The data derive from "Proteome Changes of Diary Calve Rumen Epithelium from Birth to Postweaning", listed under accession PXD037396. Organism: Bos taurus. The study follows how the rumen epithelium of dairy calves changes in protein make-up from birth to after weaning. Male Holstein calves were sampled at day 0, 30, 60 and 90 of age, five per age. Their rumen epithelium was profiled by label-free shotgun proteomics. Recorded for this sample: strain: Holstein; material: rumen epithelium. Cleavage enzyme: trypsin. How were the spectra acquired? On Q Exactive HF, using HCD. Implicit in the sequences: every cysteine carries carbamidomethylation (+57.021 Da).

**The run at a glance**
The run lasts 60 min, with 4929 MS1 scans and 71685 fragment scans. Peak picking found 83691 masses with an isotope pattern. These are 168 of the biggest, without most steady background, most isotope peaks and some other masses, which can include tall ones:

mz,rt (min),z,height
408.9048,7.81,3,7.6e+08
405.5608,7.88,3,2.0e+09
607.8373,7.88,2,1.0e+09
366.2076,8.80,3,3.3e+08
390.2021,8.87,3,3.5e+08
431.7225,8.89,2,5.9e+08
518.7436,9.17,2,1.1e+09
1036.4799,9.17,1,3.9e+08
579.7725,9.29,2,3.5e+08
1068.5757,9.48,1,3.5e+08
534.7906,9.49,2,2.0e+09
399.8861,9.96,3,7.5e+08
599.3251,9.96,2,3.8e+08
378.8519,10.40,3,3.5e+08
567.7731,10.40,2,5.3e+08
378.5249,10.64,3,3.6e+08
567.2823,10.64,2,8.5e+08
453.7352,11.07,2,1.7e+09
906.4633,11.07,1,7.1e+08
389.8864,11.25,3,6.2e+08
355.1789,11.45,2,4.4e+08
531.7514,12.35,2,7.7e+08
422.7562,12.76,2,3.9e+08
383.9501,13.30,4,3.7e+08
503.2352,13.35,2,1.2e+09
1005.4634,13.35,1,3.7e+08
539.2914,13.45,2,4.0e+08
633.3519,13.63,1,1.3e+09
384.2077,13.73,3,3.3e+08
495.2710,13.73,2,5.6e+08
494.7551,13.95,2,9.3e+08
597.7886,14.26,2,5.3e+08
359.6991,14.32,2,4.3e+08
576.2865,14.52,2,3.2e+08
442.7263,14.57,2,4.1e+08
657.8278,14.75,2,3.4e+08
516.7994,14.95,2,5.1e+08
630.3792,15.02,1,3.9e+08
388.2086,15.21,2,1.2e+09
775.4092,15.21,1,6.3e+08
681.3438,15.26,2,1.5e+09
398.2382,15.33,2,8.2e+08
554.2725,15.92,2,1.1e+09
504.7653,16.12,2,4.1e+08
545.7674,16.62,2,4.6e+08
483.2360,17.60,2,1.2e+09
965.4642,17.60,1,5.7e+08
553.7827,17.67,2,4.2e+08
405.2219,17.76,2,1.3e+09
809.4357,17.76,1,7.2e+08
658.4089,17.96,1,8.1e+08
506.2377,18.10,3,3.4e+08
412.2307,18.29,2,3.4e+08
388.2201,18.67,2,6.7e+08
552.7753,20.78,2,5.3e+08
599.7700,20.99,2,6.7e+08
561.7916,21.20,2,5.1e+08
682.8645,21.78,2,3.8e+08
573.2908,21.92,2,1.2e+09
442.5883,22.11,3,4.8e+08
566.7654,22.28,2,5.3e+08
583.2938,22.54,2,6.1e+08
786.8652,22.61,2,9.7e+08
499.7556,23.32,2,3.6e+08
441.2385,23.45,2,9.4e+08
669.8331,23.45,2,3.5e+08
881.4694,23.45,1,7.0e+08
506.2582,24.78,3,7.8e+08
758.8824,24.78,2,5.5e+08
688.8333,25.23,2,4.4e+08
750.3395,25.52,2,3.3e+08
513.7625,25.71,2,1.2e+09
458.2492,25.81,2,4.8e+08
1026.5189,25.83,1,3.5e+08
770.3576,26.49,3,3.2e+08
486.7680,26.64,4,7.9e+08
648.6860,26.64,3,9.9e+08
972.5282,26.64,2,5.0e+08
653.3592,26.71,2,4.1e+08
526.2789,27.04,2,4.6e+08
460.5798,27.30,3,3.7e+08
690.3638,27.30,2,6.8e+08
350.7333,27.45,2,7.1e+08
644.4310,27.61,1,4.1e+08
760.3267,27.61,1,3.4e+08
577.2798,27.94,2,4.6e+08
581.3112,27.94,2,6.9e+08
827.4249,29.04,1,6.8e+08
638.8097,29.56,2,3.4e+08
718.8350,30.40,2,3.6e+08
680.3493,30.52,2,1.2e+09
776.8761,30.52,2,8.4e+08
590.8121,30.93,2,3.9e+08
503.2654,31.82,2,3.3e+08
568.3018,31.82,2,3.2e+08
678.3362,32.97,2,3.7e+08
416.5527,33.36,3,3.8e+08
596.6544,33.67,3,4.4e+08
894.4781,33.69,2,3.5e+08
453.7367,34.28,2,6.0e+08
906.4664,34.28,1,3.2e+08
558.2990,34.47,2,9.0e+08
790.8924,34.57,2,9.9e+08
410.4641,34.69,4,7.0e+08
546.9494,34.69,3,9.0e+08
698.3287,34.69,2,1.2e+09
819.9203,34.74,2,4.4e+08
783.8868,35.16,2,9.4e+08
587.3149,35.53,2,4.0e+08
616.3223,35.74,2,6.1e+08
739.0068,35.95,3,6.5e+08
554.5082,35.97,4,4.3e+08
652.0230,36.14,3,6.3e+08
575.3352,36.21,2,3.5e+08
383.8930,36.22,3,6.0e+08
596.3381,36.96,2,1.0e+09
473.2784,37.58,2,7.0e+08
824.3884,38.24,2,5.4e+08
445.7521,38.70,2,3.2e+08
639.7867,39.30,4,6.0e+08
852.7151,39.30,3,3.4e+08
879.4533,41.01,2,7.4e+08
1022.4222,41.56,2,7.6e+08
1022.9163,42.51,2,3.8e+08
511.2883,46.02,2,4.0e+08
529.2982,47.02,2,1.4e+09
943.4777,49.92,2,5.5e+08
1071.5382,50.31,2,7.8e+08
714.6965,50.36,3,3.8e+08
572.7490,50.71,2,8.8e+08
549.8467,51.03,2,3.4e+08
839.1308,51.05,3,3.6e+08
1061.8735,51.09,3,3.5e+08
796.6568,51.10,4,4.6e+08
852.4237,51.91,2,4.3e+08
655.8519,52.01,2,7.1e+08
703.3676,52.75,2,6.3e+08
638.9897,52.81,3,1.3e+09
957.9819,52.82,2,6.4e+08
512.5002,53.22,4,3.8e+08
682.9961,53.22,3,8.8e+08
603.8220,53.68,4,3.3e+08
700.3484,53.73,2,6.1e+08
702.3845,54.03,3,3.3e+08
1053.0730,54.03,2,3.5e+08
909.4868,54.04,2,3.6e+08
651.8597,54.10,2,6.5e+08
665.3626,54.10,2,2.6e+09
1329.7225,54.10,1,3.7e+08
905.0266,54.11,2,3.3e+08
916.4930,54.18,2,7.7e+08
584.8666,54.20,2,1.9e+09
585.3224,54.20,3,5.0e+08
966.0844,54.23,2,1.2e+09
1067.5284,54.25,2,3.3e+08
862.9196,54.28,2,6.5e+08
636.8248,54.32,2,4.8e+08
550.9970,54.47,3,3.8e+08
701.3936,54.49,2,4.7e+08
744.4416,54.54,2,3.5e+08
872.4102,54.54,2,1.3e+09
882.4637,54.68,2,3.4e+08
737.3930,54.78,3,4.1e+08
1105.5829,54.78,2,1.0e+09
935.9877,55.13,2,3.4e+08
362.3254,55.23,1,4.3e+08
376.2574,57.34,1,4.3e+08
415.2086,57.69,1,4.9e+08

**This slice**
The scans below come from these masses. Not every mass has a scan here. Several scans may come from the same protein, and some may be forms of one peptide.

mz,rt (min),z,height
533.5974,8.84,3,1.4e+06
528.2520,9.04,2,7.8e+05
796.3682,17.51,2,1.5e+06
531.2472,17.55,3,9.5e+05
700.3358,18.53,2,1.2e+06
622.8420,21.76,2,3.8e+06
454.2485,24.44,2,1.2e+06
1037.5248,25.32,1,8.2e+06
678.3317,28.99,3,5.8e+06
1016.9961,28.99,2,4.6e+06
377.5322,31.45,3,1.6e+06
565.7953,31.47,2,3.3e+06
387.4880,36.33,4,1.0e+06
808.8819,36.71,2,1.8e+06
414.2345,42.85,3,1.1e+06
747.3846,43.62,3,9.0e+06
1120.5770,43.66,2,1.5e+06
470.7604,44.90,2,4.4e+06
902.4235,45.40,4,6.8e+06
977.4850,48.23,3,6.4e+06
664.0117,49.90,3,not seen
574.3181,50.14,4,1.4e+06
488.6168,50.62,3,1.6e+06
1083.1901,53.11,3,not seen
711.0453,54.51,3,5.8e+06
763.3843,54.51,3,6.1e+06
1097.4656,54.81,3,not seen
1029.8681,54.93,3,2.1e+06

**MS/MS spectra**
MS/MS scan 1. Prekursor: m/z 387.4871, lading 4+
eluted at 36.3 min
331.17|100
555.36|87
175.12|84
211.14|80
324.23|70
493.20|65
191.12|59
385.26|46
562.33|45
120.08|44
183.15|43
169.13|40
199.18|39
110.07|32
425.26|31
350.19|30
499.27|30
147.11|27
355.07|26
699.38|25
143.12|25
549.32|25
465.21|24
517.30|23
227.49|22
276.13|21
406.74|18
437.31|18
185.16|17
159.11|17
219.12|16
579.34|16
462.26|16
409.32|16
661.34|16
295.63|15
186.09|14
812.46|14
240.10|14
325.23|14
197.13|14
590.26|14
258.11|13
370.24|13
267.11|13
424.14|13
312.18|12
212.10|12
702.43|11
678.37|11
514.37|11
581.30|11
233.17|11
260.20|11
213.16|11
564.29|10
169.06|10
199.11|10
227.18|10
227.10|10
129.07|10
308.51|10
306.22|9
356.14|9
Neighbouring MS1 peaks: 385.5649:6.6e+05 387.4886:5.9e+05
Peptide: PLLLLGQLHHLHR
Assignment confidence: 99%
Source protein: Probable aminopeptidase NPEPL1 (NPEPL1, A0AAF6DME4)
Peak labels: 175.12 is y_1, 312.18 is y_2, 425.26 is y_3, 562.33 is y_4, 699.38 is y_5, 350.19 is y_5 2+, 812.46 is y_6, 406.74 is y_6 2+, 499.27 is y_8 2+, 211.14 is b_2, 324.23 is b_3, 437.31 is b_4, 462.26 is y_7-NH3 2+, 306.22 is b_3-H2O, 183.15 is a_2, 409.32 is a_4, 110.07 is imm H

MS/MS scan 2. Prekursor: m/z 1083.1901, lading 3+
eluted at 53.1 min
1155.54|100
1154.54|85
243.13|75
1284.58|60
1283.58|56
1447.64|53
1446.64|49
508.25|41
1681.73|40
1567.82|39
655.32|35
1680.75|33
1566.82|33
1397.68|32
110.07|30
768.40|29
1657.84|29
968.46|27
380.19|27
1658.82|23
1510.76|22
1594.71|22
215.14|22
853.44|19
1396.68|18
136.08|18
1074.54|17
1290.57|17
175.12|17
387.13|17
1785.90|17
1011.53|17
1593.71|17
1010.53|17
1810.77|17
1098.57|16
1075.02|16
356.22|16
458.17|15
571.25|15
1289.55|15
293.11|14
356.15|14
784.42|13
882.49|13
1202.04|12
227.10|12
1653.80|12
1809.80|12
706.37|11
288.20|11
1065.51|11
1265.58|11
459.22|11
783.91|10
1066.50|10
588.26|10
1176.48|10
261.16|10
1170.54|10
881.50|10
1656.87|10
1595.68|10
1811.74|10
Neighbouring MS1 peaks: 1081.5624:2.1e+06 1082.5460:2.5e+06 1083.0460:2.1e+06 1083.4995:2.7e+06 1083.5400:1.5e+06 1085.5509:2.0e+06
Peptide: MGEDMHTIGFGIYEVPEELTGQTNIHLSK at M+1
Assignment confidence: 40%
Source protein: Calpain-2 catalytic subunit (CAPN2, Q27971), if the peptide is right
Peak labels: 356.22 is y_6 2+, 1098.57 is y_10, 1566.82 is y_14, 783.91 is y_14 2+, 1176.48 is b_11, 1289.55 is b_12, 1680.75 is b_15, 110.07 is imm H, 136.08 is imm Y, 784.42 is y_14 2+ isotope, 1567.82 is y_14 isotope

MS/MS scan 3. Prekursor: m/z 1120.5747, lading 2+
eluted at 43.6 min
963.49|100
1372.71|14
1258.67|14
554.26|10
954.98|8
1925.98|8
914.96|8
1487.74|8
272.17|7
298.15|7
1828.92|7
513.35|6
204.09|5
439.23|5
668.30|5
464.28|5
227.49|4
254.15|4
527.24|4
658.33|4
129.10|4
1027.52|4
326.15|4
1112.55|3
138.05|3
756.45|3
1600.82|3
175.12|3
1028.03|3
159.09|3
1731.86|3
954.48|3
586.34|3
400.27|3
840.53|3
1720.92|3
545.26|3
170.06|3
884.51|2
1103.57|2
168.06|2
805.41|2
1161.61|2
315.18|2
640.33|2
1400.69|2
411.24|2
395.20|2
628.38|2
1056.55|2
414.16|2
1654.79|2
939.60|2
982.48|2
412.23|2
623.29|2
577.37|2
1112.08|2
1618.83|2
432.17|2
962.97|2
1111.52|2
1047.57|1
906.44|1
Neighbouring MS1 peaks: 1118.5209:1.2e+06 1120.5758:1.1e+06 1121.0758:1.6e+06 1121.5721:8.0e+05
Peptide: WKPPMIDNPNYQGIWKPR
Assignment confidence: 99%
Source protein: Calnexin (CANX, A7Z066)
Peak labels: 175.12 is y_1, 272.17 is y_2, 400.27 is y_3, 586.34 is y_4, 756.45 is y_6, 884.51 is y_7, 1047.57 is y_8, 1161.61 is y_9, 1258.67 is y_10, 1372.71 is y_11, 1487.74 is y_12, 1600.82 is y_13, 1731.86 is y_14, 1828.92 is y_15, 914.96 is y_15 2+, 1925.98 is y_16, 963.49 is y_16 2+, 315.18 is b_2, 412.23 is b_3, 640.33 is b_5, 982.48 is b_8, 1654.79 is b_14, 906.44 is y_15-NH3 2+, 954.48 is y_16-H2O 2+, 954.98 is y_16-NH3 2+, 298.15 is b_2-NH3, 395.20 is b_3-NH3, 623.29 is b_5-NH3, 439.23 is internal-PPMI, 554.26 is internal-PPMID, 668.30 is internal-PPMIDN, 159.09 is imm W
Likely also present: GYSLVSGGTDNHLVLVDLRPK (2+, m/z 1120.59): 513.35 is y_4, 840.53 is y_7, 939.60 is y_8, 1720.92 is y_16

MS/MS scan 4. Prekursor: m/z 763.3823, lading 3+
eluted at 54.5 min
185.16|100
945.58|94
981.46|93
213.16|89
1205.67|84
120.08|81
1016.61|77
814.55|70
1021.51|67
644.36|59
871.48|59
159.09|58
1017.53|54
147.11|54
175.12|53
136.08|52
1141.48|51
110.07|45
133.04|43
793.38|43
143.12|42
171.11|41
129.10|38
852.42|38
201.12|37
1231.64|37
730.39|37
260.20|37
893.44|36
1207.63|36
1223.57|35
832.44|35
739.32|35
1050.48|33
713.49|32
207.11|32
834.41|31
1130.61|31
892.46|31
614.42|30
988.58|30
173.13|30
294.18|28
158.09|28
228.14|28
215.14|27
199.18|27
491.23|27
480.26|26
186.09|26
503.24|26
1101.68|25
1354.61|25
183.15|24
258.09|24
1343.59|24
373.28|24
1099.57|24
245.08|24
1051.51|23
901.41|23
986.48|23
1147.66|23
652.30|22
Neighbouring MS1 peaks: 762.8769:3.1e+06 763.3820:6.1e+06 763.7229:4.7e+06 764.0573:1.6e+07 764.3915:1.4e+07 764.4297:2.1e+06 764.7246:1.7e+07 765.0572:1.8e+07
Peptide: TLHQGDSLECMAMTVQILLK
Assignment confidence: 99%
Source protein: Coatomer subunit epsilon (COPE, Q28104)
Peak labels: 147.11 is y_1, 260.20 is y_2, 373.28 is y_3, 614.42 is y_5, 713.49 is y_6, 814.55 is y_7, 945.58 is y_8, 1016.61 is y_9, 1147.66 is y_10, 215.14 is b_2, 480.26 is b_4, 652.30 is b_6, 852.42 is b_8, 981.46 is b_9, 491.23 is b_9 2+, 1141.48 is b_10, 1343.59 is b_12, 129.10 is y_1-H2O, 834.41 is b_8-H2O, 110.07 is imm H, 133.04 is imm C(cam)

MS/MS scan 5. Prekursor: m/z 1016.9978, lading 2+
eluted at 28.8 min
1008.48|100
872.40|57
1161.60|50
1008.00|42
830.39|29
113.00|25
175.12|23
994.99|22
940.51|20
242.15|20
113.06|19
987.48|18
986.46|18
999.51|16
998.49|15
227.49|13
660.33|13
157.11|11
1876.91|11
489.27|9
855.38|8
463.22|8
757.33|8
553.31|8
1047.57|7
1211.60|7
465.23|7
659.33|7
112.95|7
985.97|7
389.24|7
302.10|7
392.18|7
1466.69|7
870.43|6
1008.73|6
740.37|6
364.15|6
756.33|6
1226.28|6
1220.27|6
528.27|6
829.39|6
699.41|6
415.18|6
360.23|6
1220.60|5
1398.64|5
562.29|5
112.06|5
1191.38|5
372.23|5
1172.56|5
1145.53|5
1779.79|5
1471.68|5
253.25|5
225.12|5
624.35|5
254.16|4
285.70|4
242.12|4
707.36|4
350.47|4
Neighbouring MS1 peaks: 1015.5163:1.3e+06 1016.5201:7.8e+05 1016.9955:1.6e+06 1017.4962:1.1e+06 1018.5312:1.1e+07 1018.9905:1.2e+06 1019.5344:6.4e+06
Peptide: RPTEICDNPQFITGGATR
Assignment confidence: 90%
Source protein: Calpain-2 catalytic subunit (CAPN2, Q27971)
Peak labels: 175.12 is y_1, 562.29 is y_6, 1047.57 is y_10, 1161.60 is y_11, 1876.91 is y_17, 254.16 is b_2, 872.40 is b_7, 1471.68 is b_12, 157.11 is y_1-H2O, 855.38 is b_7-NH3, 870.43 is b_16-H2O 2+, 1008.00 is precursor-H2O 2+, 1008.48 is precursor-NH3 2+

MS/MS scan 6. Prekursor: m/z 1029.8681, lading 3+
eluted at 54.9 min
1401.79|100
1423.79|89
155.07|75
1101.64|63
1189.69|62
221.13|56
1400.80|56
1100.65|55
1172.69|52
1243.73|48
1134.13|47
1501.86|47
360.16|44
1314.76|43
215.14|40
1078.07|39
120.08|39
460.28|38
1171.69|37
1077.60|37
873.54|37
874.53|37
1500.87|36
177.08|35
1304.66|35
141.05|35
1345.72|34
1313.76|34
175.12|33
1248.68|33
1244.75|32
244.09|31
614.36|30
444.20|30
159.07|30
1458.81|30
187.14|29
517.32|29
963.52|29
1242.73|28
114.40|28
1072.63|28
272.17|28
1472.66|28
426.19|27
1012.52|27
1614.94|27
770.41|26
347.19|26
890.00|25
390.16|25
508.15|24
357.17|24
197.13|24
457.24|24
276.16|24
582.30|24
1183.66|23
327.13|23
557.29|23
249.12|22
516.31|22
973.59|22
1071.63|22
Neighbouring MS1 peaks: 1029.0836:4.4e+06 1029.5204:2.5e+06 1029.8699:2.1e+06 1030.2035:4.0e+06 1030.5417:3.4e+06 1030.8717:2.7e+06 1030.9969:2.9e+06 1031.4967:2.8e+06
Peptide: ITSCMEVLDLFLNQPHPVLSSFVLAEK
Assignment confidence: 90%
Source protein: Fatty acid synthase (FASN, Q71SP7)
Peak labels: 276.16 is y_2, 347.19 is y_3, 460.28 is y_4, 1189.69 is y_11, 1423.79 is y_13, 890.00 is y_16 2+, 963.52 is y_17 2+, 1077.60 is y_19 2+, 1134.13 is y_20 2+, 1183.66 is y_21 2+, 215.14 is b_2, 1171.69 is y_11-H2O, 197.13 is b_2-H2O, 187.14 is a_2, 360.16 is internal-MEV, 508.15 is internal-SCME, 120.08 is imm F, 1172.69 is y_11-H2O isotope

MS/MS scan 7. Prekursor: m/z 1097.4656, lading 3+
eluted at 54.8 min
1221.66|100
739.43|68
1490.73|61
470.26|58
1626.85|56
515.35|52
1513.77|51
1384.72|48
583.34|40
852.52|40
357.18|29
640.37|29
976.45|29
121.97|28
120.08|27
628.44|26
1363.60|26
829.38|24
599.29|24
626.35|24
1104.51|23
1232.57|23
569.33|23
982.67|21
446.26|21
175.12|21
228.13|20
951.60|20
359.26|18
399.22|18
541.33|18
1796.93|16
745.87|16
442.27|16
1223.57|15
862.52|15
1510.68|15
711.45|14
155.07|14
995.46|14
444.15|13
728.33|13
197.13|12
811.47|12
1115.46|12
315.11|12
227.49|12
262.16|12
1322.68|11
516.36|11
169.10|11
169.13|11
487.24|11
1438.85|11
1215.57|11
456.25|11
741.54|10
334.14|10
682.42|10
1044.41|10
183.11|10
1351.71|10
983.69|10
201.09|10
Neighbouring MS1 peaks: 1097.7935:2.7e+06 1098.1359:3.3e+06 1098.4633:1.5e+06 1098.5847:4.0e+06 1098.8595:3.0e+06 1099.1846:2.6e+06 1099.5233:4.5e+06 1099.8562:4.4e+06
Peptide: LNPGCEAEAEAEAMCFFMQQFTEAEHSR
Assignment confidence: 90%
Source protein: Fatty acid synthase (FASN, Q71SP7)
Peak labels: 175.12 is y_1, 262.16 is y_2, 399.22 is y_3, 599.29 is y_5, 728.33 is y_6, 829.38 is y_7, 976.45 is y_8, 1104.51 is y_9, 1232.57 is y_10, 1363.60 is y_11, 1510.68 is y_12, 228.13 is b_2, 120.08 is imm F

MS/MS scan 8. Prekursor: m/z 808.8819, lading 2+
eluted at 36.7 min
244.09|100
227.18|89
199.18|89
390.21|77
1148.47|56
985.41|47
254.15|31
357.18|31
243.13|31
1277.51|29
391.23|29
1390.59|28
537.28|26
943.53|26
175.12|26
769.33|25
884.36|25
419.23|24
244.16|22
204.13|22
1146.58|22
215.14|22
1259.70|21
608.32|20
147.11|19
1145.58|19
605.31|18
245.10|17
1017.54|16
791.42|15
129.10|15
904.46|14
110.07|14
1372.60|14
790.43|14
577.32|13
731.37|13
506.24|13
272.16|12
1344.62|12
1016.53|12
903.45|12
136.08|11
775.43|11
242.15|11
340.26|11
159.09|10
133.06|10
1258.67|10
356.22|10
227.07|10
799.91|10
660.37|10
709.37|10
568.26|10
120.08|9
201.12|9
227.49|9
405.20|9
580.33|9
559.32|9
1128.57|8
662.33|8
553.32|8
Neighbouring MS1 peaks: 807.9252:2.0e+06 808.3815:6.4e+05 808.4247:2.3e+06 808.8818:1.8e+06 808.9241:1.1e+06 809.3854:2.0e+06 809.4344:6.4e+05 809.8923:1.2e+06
Peptide: LLLEYTDSNYEEK
Assignment confidence: 99%
Source protein: Glutathione S-transferase (GSTM1, A4IFG0)
Peak labels: 147.11 is y_1, 405.20 is y_3, 568.26 is y_4, 769.33 is y_6, 884.36 is y_7, 985.41 is y_8, 1148.47 is y_9, 1277.51 is y_10, 1390.59 is y_11, 227.18 is b_2, 340.26 is b_3, 129.10 is y_1-H2O, 1372.60 is y_11-H2O, 199.18 is a_2, 356.22 is internal-LLE, 136.08 is imm Y
Likely also present: DQIIELDQTGNQLK (2+, m/z 807.92): 244.09 is b_2, 357.18 is b_3, 559.32 is y_5, 660.37 is y_6, 903.45 is y_8, 1016.53 is y_9, 1145.58 is y_10, 1258.67 is y_11

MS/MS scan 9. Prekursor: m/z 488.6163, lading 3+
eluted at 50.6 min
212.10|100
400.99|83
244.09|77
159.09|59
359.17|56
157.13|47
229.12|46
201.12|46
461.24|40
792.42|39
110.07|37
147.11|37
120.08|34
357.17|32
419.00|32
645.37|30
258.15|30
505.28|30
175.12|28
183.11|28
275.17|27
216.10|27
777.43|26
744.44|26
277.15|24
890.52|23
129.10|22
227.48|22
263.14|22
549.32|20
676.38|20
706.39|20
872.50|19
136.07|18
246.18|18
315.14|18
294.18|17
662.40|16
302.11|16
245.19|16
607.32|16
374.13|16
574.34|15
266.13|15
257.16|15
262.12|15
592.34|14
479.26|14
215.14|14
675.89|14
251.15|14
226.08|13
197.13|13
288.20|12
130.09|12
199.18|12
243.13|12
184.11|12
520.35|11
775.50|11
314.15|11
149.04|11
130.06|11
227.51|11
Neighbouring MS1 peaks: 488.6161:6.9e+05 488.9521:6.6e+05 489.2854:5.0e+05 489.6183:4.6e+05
Peptide: LDILHQVAIWQK
Assignment confidence: 99%
Source protein: Large ribosomal subunit protein uL4m (MRPL4, Q32PI6)
Peak labels: 147.11 is y_1, 275.17 is y_2, 461.24 is y_3, 574.34 is y_4, 645.37 is y_5, 744.44 is y_6, 872.50 is y_7, 505.28 is y_8 2+, 675.89 is y_11 2+, 229.12 is b_2, 592.34 is b_5, 890.52 is b_8, 129.10 is y_1-H2O, 130.09 is y_1-NH3, 257.16 is y_2-H2O, 258.15 is y_2-NH3, 201.12 is a_2, 479.26 is internal-DILH, 110.07 is imm H, 159.09 is imm W, 676.38 is y_11 2+ isotope

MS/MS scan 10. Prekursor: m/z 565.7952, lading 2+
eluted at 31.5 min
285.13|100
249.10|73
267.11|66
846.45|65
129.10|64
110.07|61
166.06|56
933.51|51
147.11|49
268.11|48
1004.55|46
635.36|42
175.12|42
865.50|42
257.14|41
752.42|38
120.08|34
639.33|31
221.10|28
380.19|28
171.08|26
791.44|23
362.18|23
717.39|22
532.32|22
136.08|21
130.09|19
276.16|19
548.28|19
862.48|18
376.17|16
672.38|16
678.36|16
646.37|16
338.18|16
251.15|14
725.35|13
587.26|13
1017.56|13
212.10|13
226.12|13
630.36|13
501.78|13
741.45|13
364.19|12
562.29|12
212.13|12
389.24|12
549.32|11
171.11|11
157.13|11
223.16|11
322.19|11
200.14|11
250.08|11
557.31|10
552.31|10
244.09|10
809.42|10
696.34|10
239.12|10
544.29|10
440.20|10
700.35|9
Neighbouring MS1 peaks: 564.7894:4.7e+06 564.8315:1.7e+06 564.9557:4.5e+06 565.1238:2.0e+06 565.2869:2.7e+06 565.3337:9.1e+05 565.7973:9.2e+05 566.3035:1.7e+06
Peptide: FHPNPMFLK
Assignment confidence: 90%
Source protein: Glutathione S-transferase (GSTM1, A4IFG0)
Peak labels: 147.11 is y_1, 635.36 is y_5, 846.45 is y_7, 285.13 is b_2, 129.10 is y_1-H2O, 130.09 is y_1-NH3, 257.14 is a_2, 376.17 is internal-PMF, 440.20 is internal-PNPM, 587.26 is internal-PNPMF, 700.35 is internal-PNPMFL, 110.07 is imm H, 120.08 is imm F

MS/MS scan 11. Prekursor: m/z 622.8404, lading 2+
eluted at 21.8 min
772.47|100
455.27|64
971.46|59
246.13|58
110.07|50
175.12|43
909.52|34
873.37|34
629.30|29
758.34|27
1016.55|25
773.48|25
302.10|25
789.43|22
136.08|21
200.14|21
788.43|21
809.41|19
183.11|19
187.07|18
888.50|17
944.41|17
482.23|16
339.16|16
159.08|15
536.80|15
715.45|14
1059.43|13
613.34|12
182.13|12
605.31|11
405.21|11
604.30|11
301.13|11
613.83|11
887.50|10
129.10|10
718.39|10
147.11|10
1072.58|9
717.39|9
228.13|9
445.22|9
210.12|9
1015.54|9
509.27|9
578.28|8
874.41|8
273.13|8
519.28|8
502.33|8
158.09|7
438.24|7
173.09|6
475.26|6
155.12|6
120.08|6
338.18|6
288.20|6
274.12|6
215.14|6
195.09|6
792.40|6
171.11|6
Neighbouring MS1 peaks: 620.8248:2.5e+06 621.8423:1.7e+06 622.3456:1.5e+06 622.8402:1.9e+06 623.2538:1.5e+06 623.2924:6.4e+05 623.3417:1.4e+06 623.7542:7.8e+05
Peptide: ATYHGNVTLLR
Assignment confidence: 99%
Source protein: Fatty acid synthase (FASN, Q71SP7)
Peak labels: 175.12 is y_1, 288.20 is y_2, 502.33 is y_4, 715.45 is y_6, 772.47 is y_7, 909.52 is y_8, 455.27 is y_8 2+, 1072.58 is y_9, 536.80 is y_9 2+, 173.09 is b_2, 158.09 is y_1-NH3, 613.83 is precursor-H2O 2+, 110.07 is imm H, 136.08 is imm Y
Likely also present: ADDADEFGYSR (2+, m/z 623.26): 187.07 is b_2, 302.10 is b_3, 482.23 is y_4, 629.30 is y_5, 758.34 is y_6, 873.37 is y_7, 944.41 is y_8, 1059.43 is y_9

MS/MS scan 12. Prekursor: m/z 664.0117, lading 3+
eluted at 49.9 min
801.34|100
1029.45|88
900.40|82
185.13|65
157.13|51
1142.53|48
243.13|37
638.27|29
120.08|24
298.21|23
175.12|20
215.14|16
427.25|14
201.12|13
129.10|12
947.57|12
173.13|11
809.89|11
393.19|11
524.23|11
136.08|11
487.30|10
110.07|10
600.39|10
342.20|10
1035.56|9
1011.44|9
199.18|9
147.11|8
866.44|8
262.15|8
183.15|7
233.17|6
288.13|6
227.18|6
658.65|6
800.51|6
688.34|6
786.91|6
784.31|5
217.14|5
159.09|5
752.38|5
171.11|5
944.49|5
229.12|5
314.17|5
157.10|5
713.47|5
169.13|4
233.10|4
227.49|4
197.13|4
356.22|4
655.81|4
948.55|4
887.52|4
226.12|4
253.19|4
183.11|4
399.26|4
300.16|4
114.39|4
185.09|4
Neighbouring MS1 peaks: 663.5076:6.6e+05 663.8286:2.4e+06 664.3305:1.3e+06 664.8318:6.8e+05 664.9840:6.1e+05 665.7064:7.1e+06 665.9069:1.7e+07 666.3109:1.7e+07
Peptide: GPSITLDTACSSSLLALQR
Assignment confidence: 90%
Source protein: Fatty acid synthase (FASN, Q71SP7)
Peak labels: 175.12 is y_1, 487.30 is y_4, 600.39 is y_5, 713.47 is y_6, 800.51 is y_7, 887.52 is y_8, 866.44 is y_16-NH3 2+
Likely also present: ALLEVYNMMSR (2+, m/z 663.83): 185.13 is b_2, 262.15 is y_2, 298.21 is b_3, 393.19 is y_3, 427.25 is b_4, 524.23 is y_4, 801.34 is y_6, 900.40 is y_7, 1029.45 is y_8, 1142.53 is y_9

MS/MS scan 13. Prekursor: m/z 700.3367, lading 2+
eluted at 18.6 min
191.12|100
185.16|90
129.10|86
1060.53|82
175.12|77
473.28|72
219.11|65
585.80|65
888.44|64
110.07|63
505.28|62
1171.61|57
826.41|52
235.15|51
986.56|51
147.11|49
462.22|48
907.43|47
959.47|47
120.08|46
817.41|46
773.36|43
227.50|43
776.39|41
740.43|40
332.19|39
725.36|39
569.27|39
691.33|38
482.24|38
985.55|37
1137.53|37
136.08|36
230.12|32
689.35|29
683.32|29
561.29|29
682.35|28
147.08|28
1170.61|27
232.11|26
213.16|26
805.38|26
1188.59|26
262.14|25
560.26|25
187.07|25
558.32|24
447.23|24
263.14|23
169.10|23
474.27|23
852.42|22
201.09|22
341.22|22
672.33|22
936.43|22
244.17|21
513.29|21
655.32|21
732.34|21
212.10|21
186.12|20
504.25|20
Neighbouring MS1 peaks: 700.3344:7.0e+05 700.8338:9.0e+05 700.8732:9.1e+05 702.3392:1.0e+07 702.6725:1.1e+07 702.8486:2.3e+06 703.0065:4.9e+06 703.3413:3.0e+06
Peptide: VYSSHTGYPGGFK
Assignment confidence: 99%
Source protein: Large ribosomal subunit protein uL13m (MRPL13, Q3SYS1)
Peak labels: 147.11 is y_1, 505.28 is y_5, 725.36 is y_7, 826.41 is y_8, 482.24 is y_9 2+, 1137.53 is y_11, 569.27 is y_11 2+, 263.14 is b_2, 732.34 is b_7, 129.10 is y_1-H2O, 560.26 is y_11-H2O 2+, 235.15 is a_2, 691.33 is precursor-H2O 2+, 212.10 is internal-PGG, 110.07 is imm H, 120.08 is imm F, 136.08 is imm Y
Likely also present: LVQTAAQQVAEDK (2+, m/z 700.87): 213.16 is b_2, 262.14 is y_2, 341.22 is b_3, 462.22 is y_4, 561.29 is y_5, 689.35 is y_6, 817.41 is y_7, 888.44 is y_8, 959.47 is y_9, 1060.53 is y_10

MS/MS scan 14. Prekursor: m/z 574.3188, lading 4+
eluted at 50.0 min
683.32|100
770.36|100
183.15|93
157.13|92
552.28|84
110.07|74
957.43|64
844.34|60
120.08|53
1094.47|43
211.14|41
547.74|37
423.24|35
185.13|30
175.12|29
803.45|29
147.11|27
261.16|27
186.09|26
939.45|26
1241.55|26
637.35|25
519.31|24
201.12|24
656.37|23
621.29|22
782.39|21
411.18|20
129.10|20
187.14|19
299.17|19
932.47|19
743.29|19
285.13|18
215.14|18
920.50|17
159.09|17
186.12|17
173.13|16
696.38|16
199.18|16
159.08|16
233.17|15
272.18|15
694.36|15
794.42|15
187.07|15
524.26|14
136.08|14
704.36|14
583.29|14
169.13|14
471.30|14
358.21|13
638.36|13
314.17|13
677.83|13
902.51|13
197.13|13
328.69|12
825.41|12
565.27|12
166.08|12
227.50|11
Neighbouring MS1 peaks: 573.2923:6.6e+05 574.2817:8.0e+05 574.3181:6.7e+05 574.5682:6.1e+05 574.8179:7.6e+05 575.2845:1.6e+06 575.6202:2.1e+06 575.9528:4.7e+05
Peptide: PLFLVHPIEGSTTVFHSLATK
Assignment confidence: 90%
Source protein: Fatty acid synthase (FASN, Q71SP7)
Peak labels: 147.11 is y_1, 519.31 is y_5, 656.37 is y_6, 328.69 is y_6 2+, 803.45 is y_7, 902.51 is y_8, 794.42 is y_15 2+, 211.14 is b_2, 358.21 is b_3, 471.30 is b_4, 129.10 is y_1-H2O, 638.36 is y_6-H2O, 637.35 is b_12-H2O 2+, 183.15 is a_2, 110.07 is imm H, 120.08 is imm F

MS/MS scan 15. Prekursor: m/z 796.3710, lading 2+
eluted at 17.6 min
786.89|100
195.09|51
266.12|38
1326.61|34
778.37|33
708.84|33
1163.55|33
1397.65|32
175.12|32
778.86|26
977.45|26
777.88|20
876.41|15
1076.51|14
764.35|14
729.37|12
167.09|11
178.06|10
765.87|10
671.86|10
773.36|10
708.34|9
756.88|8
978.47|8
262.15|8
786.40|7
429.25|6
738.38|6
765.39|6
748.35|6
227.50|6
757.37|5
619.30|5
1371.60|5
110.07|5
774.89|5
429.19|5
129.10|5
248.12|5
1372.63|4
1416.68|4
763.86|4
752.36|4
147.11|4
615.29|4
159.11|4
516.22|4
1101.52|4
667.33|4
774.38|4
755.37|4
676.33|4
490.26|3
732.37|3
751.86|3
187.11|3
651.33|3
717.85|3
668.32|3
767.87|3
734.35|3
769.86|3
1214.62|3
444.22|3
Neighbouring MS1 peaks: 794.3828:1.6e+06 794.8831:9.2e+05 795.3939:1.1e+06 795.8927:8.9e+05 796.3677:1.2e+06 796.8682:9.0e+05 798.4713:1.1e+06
Peptide: GHAYSVTGAEEVESR
Assignment confidence: 99%
Source protein: Calpain-2 catalytic subunit (CAPN2, Q27971)
Peak labels: 175.12 is y_1, 262.15 is y_2, 490.26 is y_4, 619.30 is y_5, 748.35 is y_6, 876.41 is y_8, 977.45 is y_9, 1076.51 is y_10, 1163.55 is y_11, 1326.61 is y_12, 1397.65 is y_13, 195.09 is b_2, 266.12 is b_3, 429.19 is b_4, 516.22 is b_5, 615.29 is b_6, 773.36 is b_8, 248.12 is b_3-H2O, 167.09 is a_2, 159.11 is internal-SV-CO, 187.11 is internal-SV, 110.07 is imm H

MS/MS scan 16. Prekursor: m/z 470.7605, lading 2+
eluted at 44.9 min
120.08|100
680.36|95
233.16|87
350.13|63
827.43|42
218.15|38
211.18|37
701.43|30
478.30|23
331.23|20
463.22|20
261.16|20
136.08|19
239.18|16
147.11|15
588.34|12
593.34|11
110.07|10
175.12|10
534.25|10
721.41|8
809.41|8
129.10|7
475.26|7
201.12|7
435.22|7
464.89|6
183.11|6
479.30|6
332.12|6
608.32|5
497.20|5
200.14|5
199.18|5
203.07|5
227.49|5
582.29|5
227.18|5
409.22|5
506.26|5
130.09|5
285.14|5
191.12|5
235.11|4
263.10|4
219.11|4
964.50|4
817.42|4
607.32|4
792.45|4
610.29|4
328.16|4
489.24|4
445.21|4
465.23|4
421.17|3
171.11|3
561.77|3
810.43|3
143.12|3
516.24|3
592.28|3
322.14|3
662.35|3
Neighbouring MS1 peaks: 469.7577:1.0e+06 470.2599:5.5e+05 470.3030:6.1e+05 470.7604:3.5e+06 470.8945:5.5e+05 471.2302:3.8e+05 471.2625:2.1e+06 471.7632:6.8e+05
Peptide: LFSDFLAK
Assignment confidence: 99%
Source protein: Glutathione S-transferase (GSTM1, A4IFG0)
Peak labels: 147.11 is y_1, 218.15 is y_2, 331.23 is y_3, 478.30 is y_4, 593.34 is y_5, 680.36 is y_6, 827.43 is y_7, 261.16 is b_2, 463.22 is b_4, 610.29 is b_5, 129.10 is y_1-H2O, 130.09 is y_1-NH3, 200.14 is y_2-H2O, 201.12 is y_2-NH3, 662.35 is y_6-H2O, 809.41 is y_7-H2O, 445.21 is b_4-H2O, 592.28 is b_5-H2O, 233.16 is a_2, 582.29 is a_5, 203.07 is internal-SD, 263.10 is internal-DF, 332.12 is internal-FSD-H2O, 350.13 is internal-FSD, 497.20 is internal-FSDF, 120.08 is imm F

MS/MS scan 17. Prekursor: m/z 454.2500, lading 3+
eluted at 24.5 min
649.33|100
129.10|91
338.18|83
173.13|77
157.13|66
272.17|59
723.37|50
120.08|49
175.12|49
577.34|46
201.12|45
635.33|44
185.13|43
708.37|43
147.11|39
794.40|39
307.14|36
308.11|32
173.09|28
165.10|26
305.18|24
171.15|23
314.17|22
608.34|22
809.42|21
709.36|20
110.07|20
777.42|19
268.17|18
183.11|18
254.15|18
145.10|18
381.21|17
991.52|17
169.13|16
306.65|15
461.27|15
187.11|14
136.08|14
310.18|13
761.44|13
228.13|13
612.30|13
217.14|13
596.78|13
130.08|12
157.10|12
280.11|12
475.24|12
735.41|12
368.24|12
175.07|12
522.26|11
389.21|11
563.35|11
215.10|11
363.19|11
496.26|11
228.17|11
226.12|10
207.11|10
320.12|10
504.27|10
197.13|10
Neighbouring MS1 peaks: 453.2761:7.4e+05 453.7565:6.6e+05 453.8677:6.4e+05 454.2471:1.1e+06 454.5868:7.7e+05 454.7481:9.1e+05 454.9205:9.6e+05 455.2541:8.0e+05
Peptide: KEFRSLPGPGSGK at M+1
Assignment confidence: 30%
Source protein: FACT complex subunit (SUPT16H, A0AAA9T403), if the peptide is right
Peak labels: 147.11 is y_1, 761.44 is b_6, 381.21 is b_6 2+, 129.10 is y_1-H2O, 130.08 is y_1-NH3, 187.11 is y_2-NH3, 120.08 is imm F

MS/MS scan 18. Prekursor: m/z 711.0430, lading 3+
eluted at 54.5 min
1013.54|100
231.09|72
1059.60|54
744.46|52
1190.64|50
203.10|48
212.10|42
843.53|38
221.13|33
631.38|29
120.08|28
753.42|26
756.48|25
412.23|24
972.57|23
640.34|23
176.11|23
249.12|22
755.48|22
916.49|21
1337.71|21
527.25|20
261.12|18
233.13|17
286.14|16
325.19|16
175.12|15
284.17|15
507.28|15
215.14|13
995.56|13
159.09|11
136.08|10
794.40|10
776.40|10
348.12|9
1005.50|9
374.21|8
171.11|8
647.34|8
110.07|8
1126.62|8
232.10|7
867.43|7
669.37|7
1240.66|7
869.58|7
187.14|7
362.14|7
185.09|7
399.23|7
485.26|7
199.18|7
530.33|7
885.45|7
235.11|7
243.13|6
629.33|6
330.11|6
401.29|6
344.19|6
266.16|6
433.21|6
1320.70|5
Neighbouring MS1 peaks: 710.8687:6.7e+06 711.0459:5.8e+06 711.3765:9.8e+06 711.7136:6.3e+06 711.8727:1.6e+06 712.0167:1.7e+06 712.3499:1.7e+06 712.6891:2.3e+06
Peptide: FTLGLDFPNLPYLIDGAHK
Assignment confidence: 99%
Source protein: Glutathione S-transferase (GSTM1, A4IFG0)
Peak labels: 284.17 is y_2, 412.23 is y_4, 527.25 is y_5, 640.34 is y_6, 753.42 is y_7, 916.49 is y_8, 1013.54 is y_9, 507.28 is y_9 2+, 1126.62 is y_10, 1240.66 is y_11, 1337.71 is y_12, 669.37 is y_12 2+, 249.12 is b_2, 647.34 is b_6, 794.40 is b_7, 1005.50 is b_9, 266.16 is y_2-H2O, 344.19 is b_3-H2O, 629.33 is b_6-H2O, 776.40 is b_7-H2O, 221.13 is a_2, 286.14 is internal-GLD, 325.19 is internal-PNL, 374.21 is internal-LPY, 433.21 is internal-GLDF, 110.07 is imm H, 120.08 is imm F, 136.08 is imm Y

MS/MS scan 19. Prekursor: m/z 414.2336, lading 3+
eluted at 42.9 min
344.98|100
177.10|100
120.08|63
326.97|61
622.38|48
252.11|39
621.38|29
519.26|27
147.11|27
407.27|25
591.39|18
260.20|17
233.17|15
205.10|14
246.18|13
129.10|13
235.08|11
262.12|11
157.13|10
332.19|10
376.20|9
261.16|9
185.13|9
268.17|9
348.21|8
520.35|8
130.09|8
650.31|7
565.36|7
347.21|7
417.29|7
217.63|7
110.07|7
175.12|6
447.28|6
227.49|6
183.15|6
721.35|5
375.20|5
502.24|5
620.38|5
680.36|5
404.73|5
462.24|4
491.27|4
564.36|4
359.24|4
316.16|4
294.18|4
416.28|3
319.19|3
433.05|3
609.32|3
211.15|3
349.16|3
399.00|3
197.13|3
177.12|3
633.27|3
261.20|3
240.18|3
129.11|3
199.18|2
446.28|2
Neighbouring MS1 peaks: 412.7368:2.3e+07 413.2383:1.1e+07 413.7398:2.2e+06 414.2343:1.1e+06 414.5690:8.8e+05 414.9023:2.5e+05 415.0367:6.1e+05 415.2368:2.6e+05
Peptide: NHPLGMAIFLK
Assignment confidence: 99%
Source protein: Fatty acid synthase (FASN, Q71SP7)
Peak labels: 147.11 is y_1, 260.20 is y_2, 407.27 is y_3, 520.35 is y_4, 591.39 is y_5, 252.11 is b_2, 349.16 is b_3, 462.24 is b_4, 519.26 is b_5, 650.31 is b_6, 721.35 is b_7, 129.10 is y_1-H2O, 130.09 is y_1-NH3, 235.08 is b_2-NH3, 502.24 is b_5-NH3, 633.27 is b_6-NH3, 491.27 is a_5, 268.17 is internal-PLG, 332.19 is internal-AIF, 110.07 is imm H, 120.08 is imm F

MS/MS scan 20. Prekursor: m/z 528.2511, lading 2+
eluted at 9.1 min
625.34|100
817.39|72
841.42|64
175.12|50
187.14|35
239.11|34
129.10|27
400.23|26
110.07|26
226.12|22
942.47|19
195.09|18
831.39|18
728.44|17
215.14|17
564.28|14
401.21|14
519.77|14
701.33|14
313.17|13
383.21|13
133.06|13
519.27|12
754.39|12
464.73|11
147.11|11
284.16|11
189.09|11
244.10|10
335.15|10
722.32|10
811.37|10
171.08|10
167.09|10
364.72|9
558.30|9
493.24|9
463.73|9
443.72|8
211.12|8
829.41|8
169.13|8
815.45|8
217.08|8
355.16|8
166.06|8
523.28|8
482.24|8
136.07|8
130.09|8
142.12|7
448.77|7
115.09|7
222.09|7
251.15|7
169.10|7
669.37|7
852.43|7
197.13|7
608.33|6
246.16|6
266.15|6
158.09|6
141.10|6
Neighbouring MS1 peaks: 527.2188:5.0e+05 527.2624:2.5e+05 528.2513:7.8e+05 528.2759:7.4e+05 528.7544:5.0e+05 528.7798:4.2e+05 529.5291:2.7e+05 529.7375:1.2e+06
Peptide: THPMVDEAR
Assignment confidence: 90%
Source protein: Solute carrier organic anion transporter family member (SLCO2A1, F1MQ45)
Peak labels: 175.12 is y_1, 246.16 is y_2, 817.39 is y_7, 239.11 is b_2, 158.09 is y_1-NH3, 211.12 is a_2, 110.07 is imm H

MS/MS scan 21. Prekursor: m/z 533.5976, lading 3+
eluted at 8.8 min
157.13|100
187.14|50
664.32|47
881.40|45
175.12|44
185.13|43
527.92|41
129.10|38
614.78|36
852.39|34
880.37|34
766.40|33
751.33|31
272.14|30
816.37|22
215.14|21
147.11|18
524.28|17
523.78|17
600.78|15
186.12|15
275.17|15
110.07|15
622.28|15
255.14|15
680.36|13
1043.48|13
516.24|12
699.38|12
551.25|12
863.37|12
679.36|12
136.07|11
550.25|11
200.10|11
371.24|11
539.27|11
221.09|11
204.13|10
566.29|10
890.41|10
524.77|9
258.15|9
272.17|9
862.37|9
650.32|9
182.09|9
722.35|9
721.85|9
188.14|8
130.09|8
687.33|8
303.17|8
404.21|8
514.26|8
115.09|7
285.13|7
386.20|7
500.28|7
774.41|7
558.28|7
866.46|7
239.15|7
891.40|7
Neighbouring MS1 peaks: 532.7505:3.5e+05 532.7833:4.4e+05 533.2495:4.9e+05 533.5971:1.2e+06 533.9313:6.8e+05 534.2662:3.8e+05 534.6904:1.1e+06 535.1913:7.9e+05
Peptide: RDQRPSCAQEVPR
Assignment confidence: 99%
Source protein: Sequestosome 1 (SQSTM1, A0A3Q1LVE4)
Peak labels: 175.12 is y_1, 272.17 is y_2, 371.24 is y_3, 186.12 is y_3 2+, 500.28 is y_4, 699.38 is y_6, 1043.48 is y_9, 721.85 is y_12 2+, 272.14 is b_2, 550.25 is b_9 2+, 614.78 is b_10 2+, 664.32 is b_11 2+, 255.14 is y_2-NH3, 539.27 is b_4-NH3, 527.92 is precursor-NH3 3+, 722.35 is y_12 2+ isotope

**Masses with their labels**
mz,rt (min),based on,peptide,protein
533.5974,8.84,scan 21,RDQRPSCAQEVPR,SQSTM1
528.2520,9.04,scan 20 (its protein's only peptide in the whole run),THPMVDEAR,SLCO2A1 (rests on one peptide)
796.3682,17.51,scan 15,GHAYSVTGAEEVESR,CAPN2
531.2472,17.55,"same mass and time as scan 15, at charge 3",GHAYSVTGAEEVESR,CAPN2
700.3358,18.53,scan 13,VYSSHTGYPGGFK,MRPL13
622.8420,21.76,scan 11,ATYHGNVTLLR,FASN
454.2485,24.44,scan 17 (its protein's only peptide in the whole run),KEFRSLPGPGSGK at M+1 (only a guess),"SUPT16H, if the peptide is right (rests on one peptide)"
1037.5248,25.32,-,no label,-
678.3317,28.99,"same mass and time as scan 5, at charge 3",RPTEICDNPQFITGGATR,CAPN2
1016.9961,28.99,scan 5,RPTEICDNPQFITGGATR,CAPN2
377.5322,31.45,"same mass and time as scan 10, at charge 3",FHPNPMFLK,GSTM1
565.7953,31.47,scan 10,FHPNPMFLK,GSTM1
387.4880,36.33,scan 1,PLLLLGQLHHLHR,NPEPL1
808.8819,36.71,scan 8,LLLEYTDSNYEEK,GSTM1
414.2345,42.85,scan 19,NHPLGMAIFLK,FASN
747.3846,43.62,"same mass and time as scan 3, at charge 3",WKPPMIDNPNYQGIWKPR,CANX
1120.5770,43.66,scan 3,WKPPMIDNPNYQGIWKPR,CANX
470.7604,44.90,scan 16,LFSDFLAK,GSTM1
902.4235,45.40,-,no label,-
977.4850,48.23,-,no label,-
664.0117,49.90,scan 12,GPSITLDTACSSSLLALQR,FASN
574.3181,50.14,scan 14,PLFLVHPIEGSTTVFHSLATK,FASN
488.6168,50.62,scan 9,LDILHQVAIWQK,MRPL4
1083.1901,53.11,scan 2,MGEDMHTIGFGIYEVPEELTGQTNIHLSK at M+1 (only a guess),"CAPN2, if the peptide is right"
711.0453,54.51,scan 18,FTLGLDFPNLPYLIDGAHK,GSTM1
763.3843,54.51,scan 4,TLHQGDSLECMAMTVQILLK,COPE
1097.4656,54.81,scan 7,LNPGCEAEAEAEAMCFFMQQFTEAEHSR,FASN
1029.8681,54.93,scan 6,ITSCMEVLDLFLNQPHPVLSSFVLAEK,FASN

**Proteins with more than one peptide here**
- Scans 5 and 15: 2 peptides of Calpain-2 catalytic subunit (CAPN2, Q27971). These scans cover residues 77-94 and 261-275 of its 700 residues. Scan 2 may belong here too.
- Scans 6, 7, 11, 12, 14 and 19: 6 peptides of Fatty acid synthase (FASN, Q71SP7). These scans cover residues 152-170, 1779-1789, 2090-2116, 2245-2265, 2357-2384 and 2439-2449 of its 2513 residues.
- Scans 8, 10, 16 and 18: 4 peptides of Glutathione S-transferase (GSTM1, A4IFG0). These scans cover residues 19-31, 51-69, 137-144 and 203-211 of its 218 residues.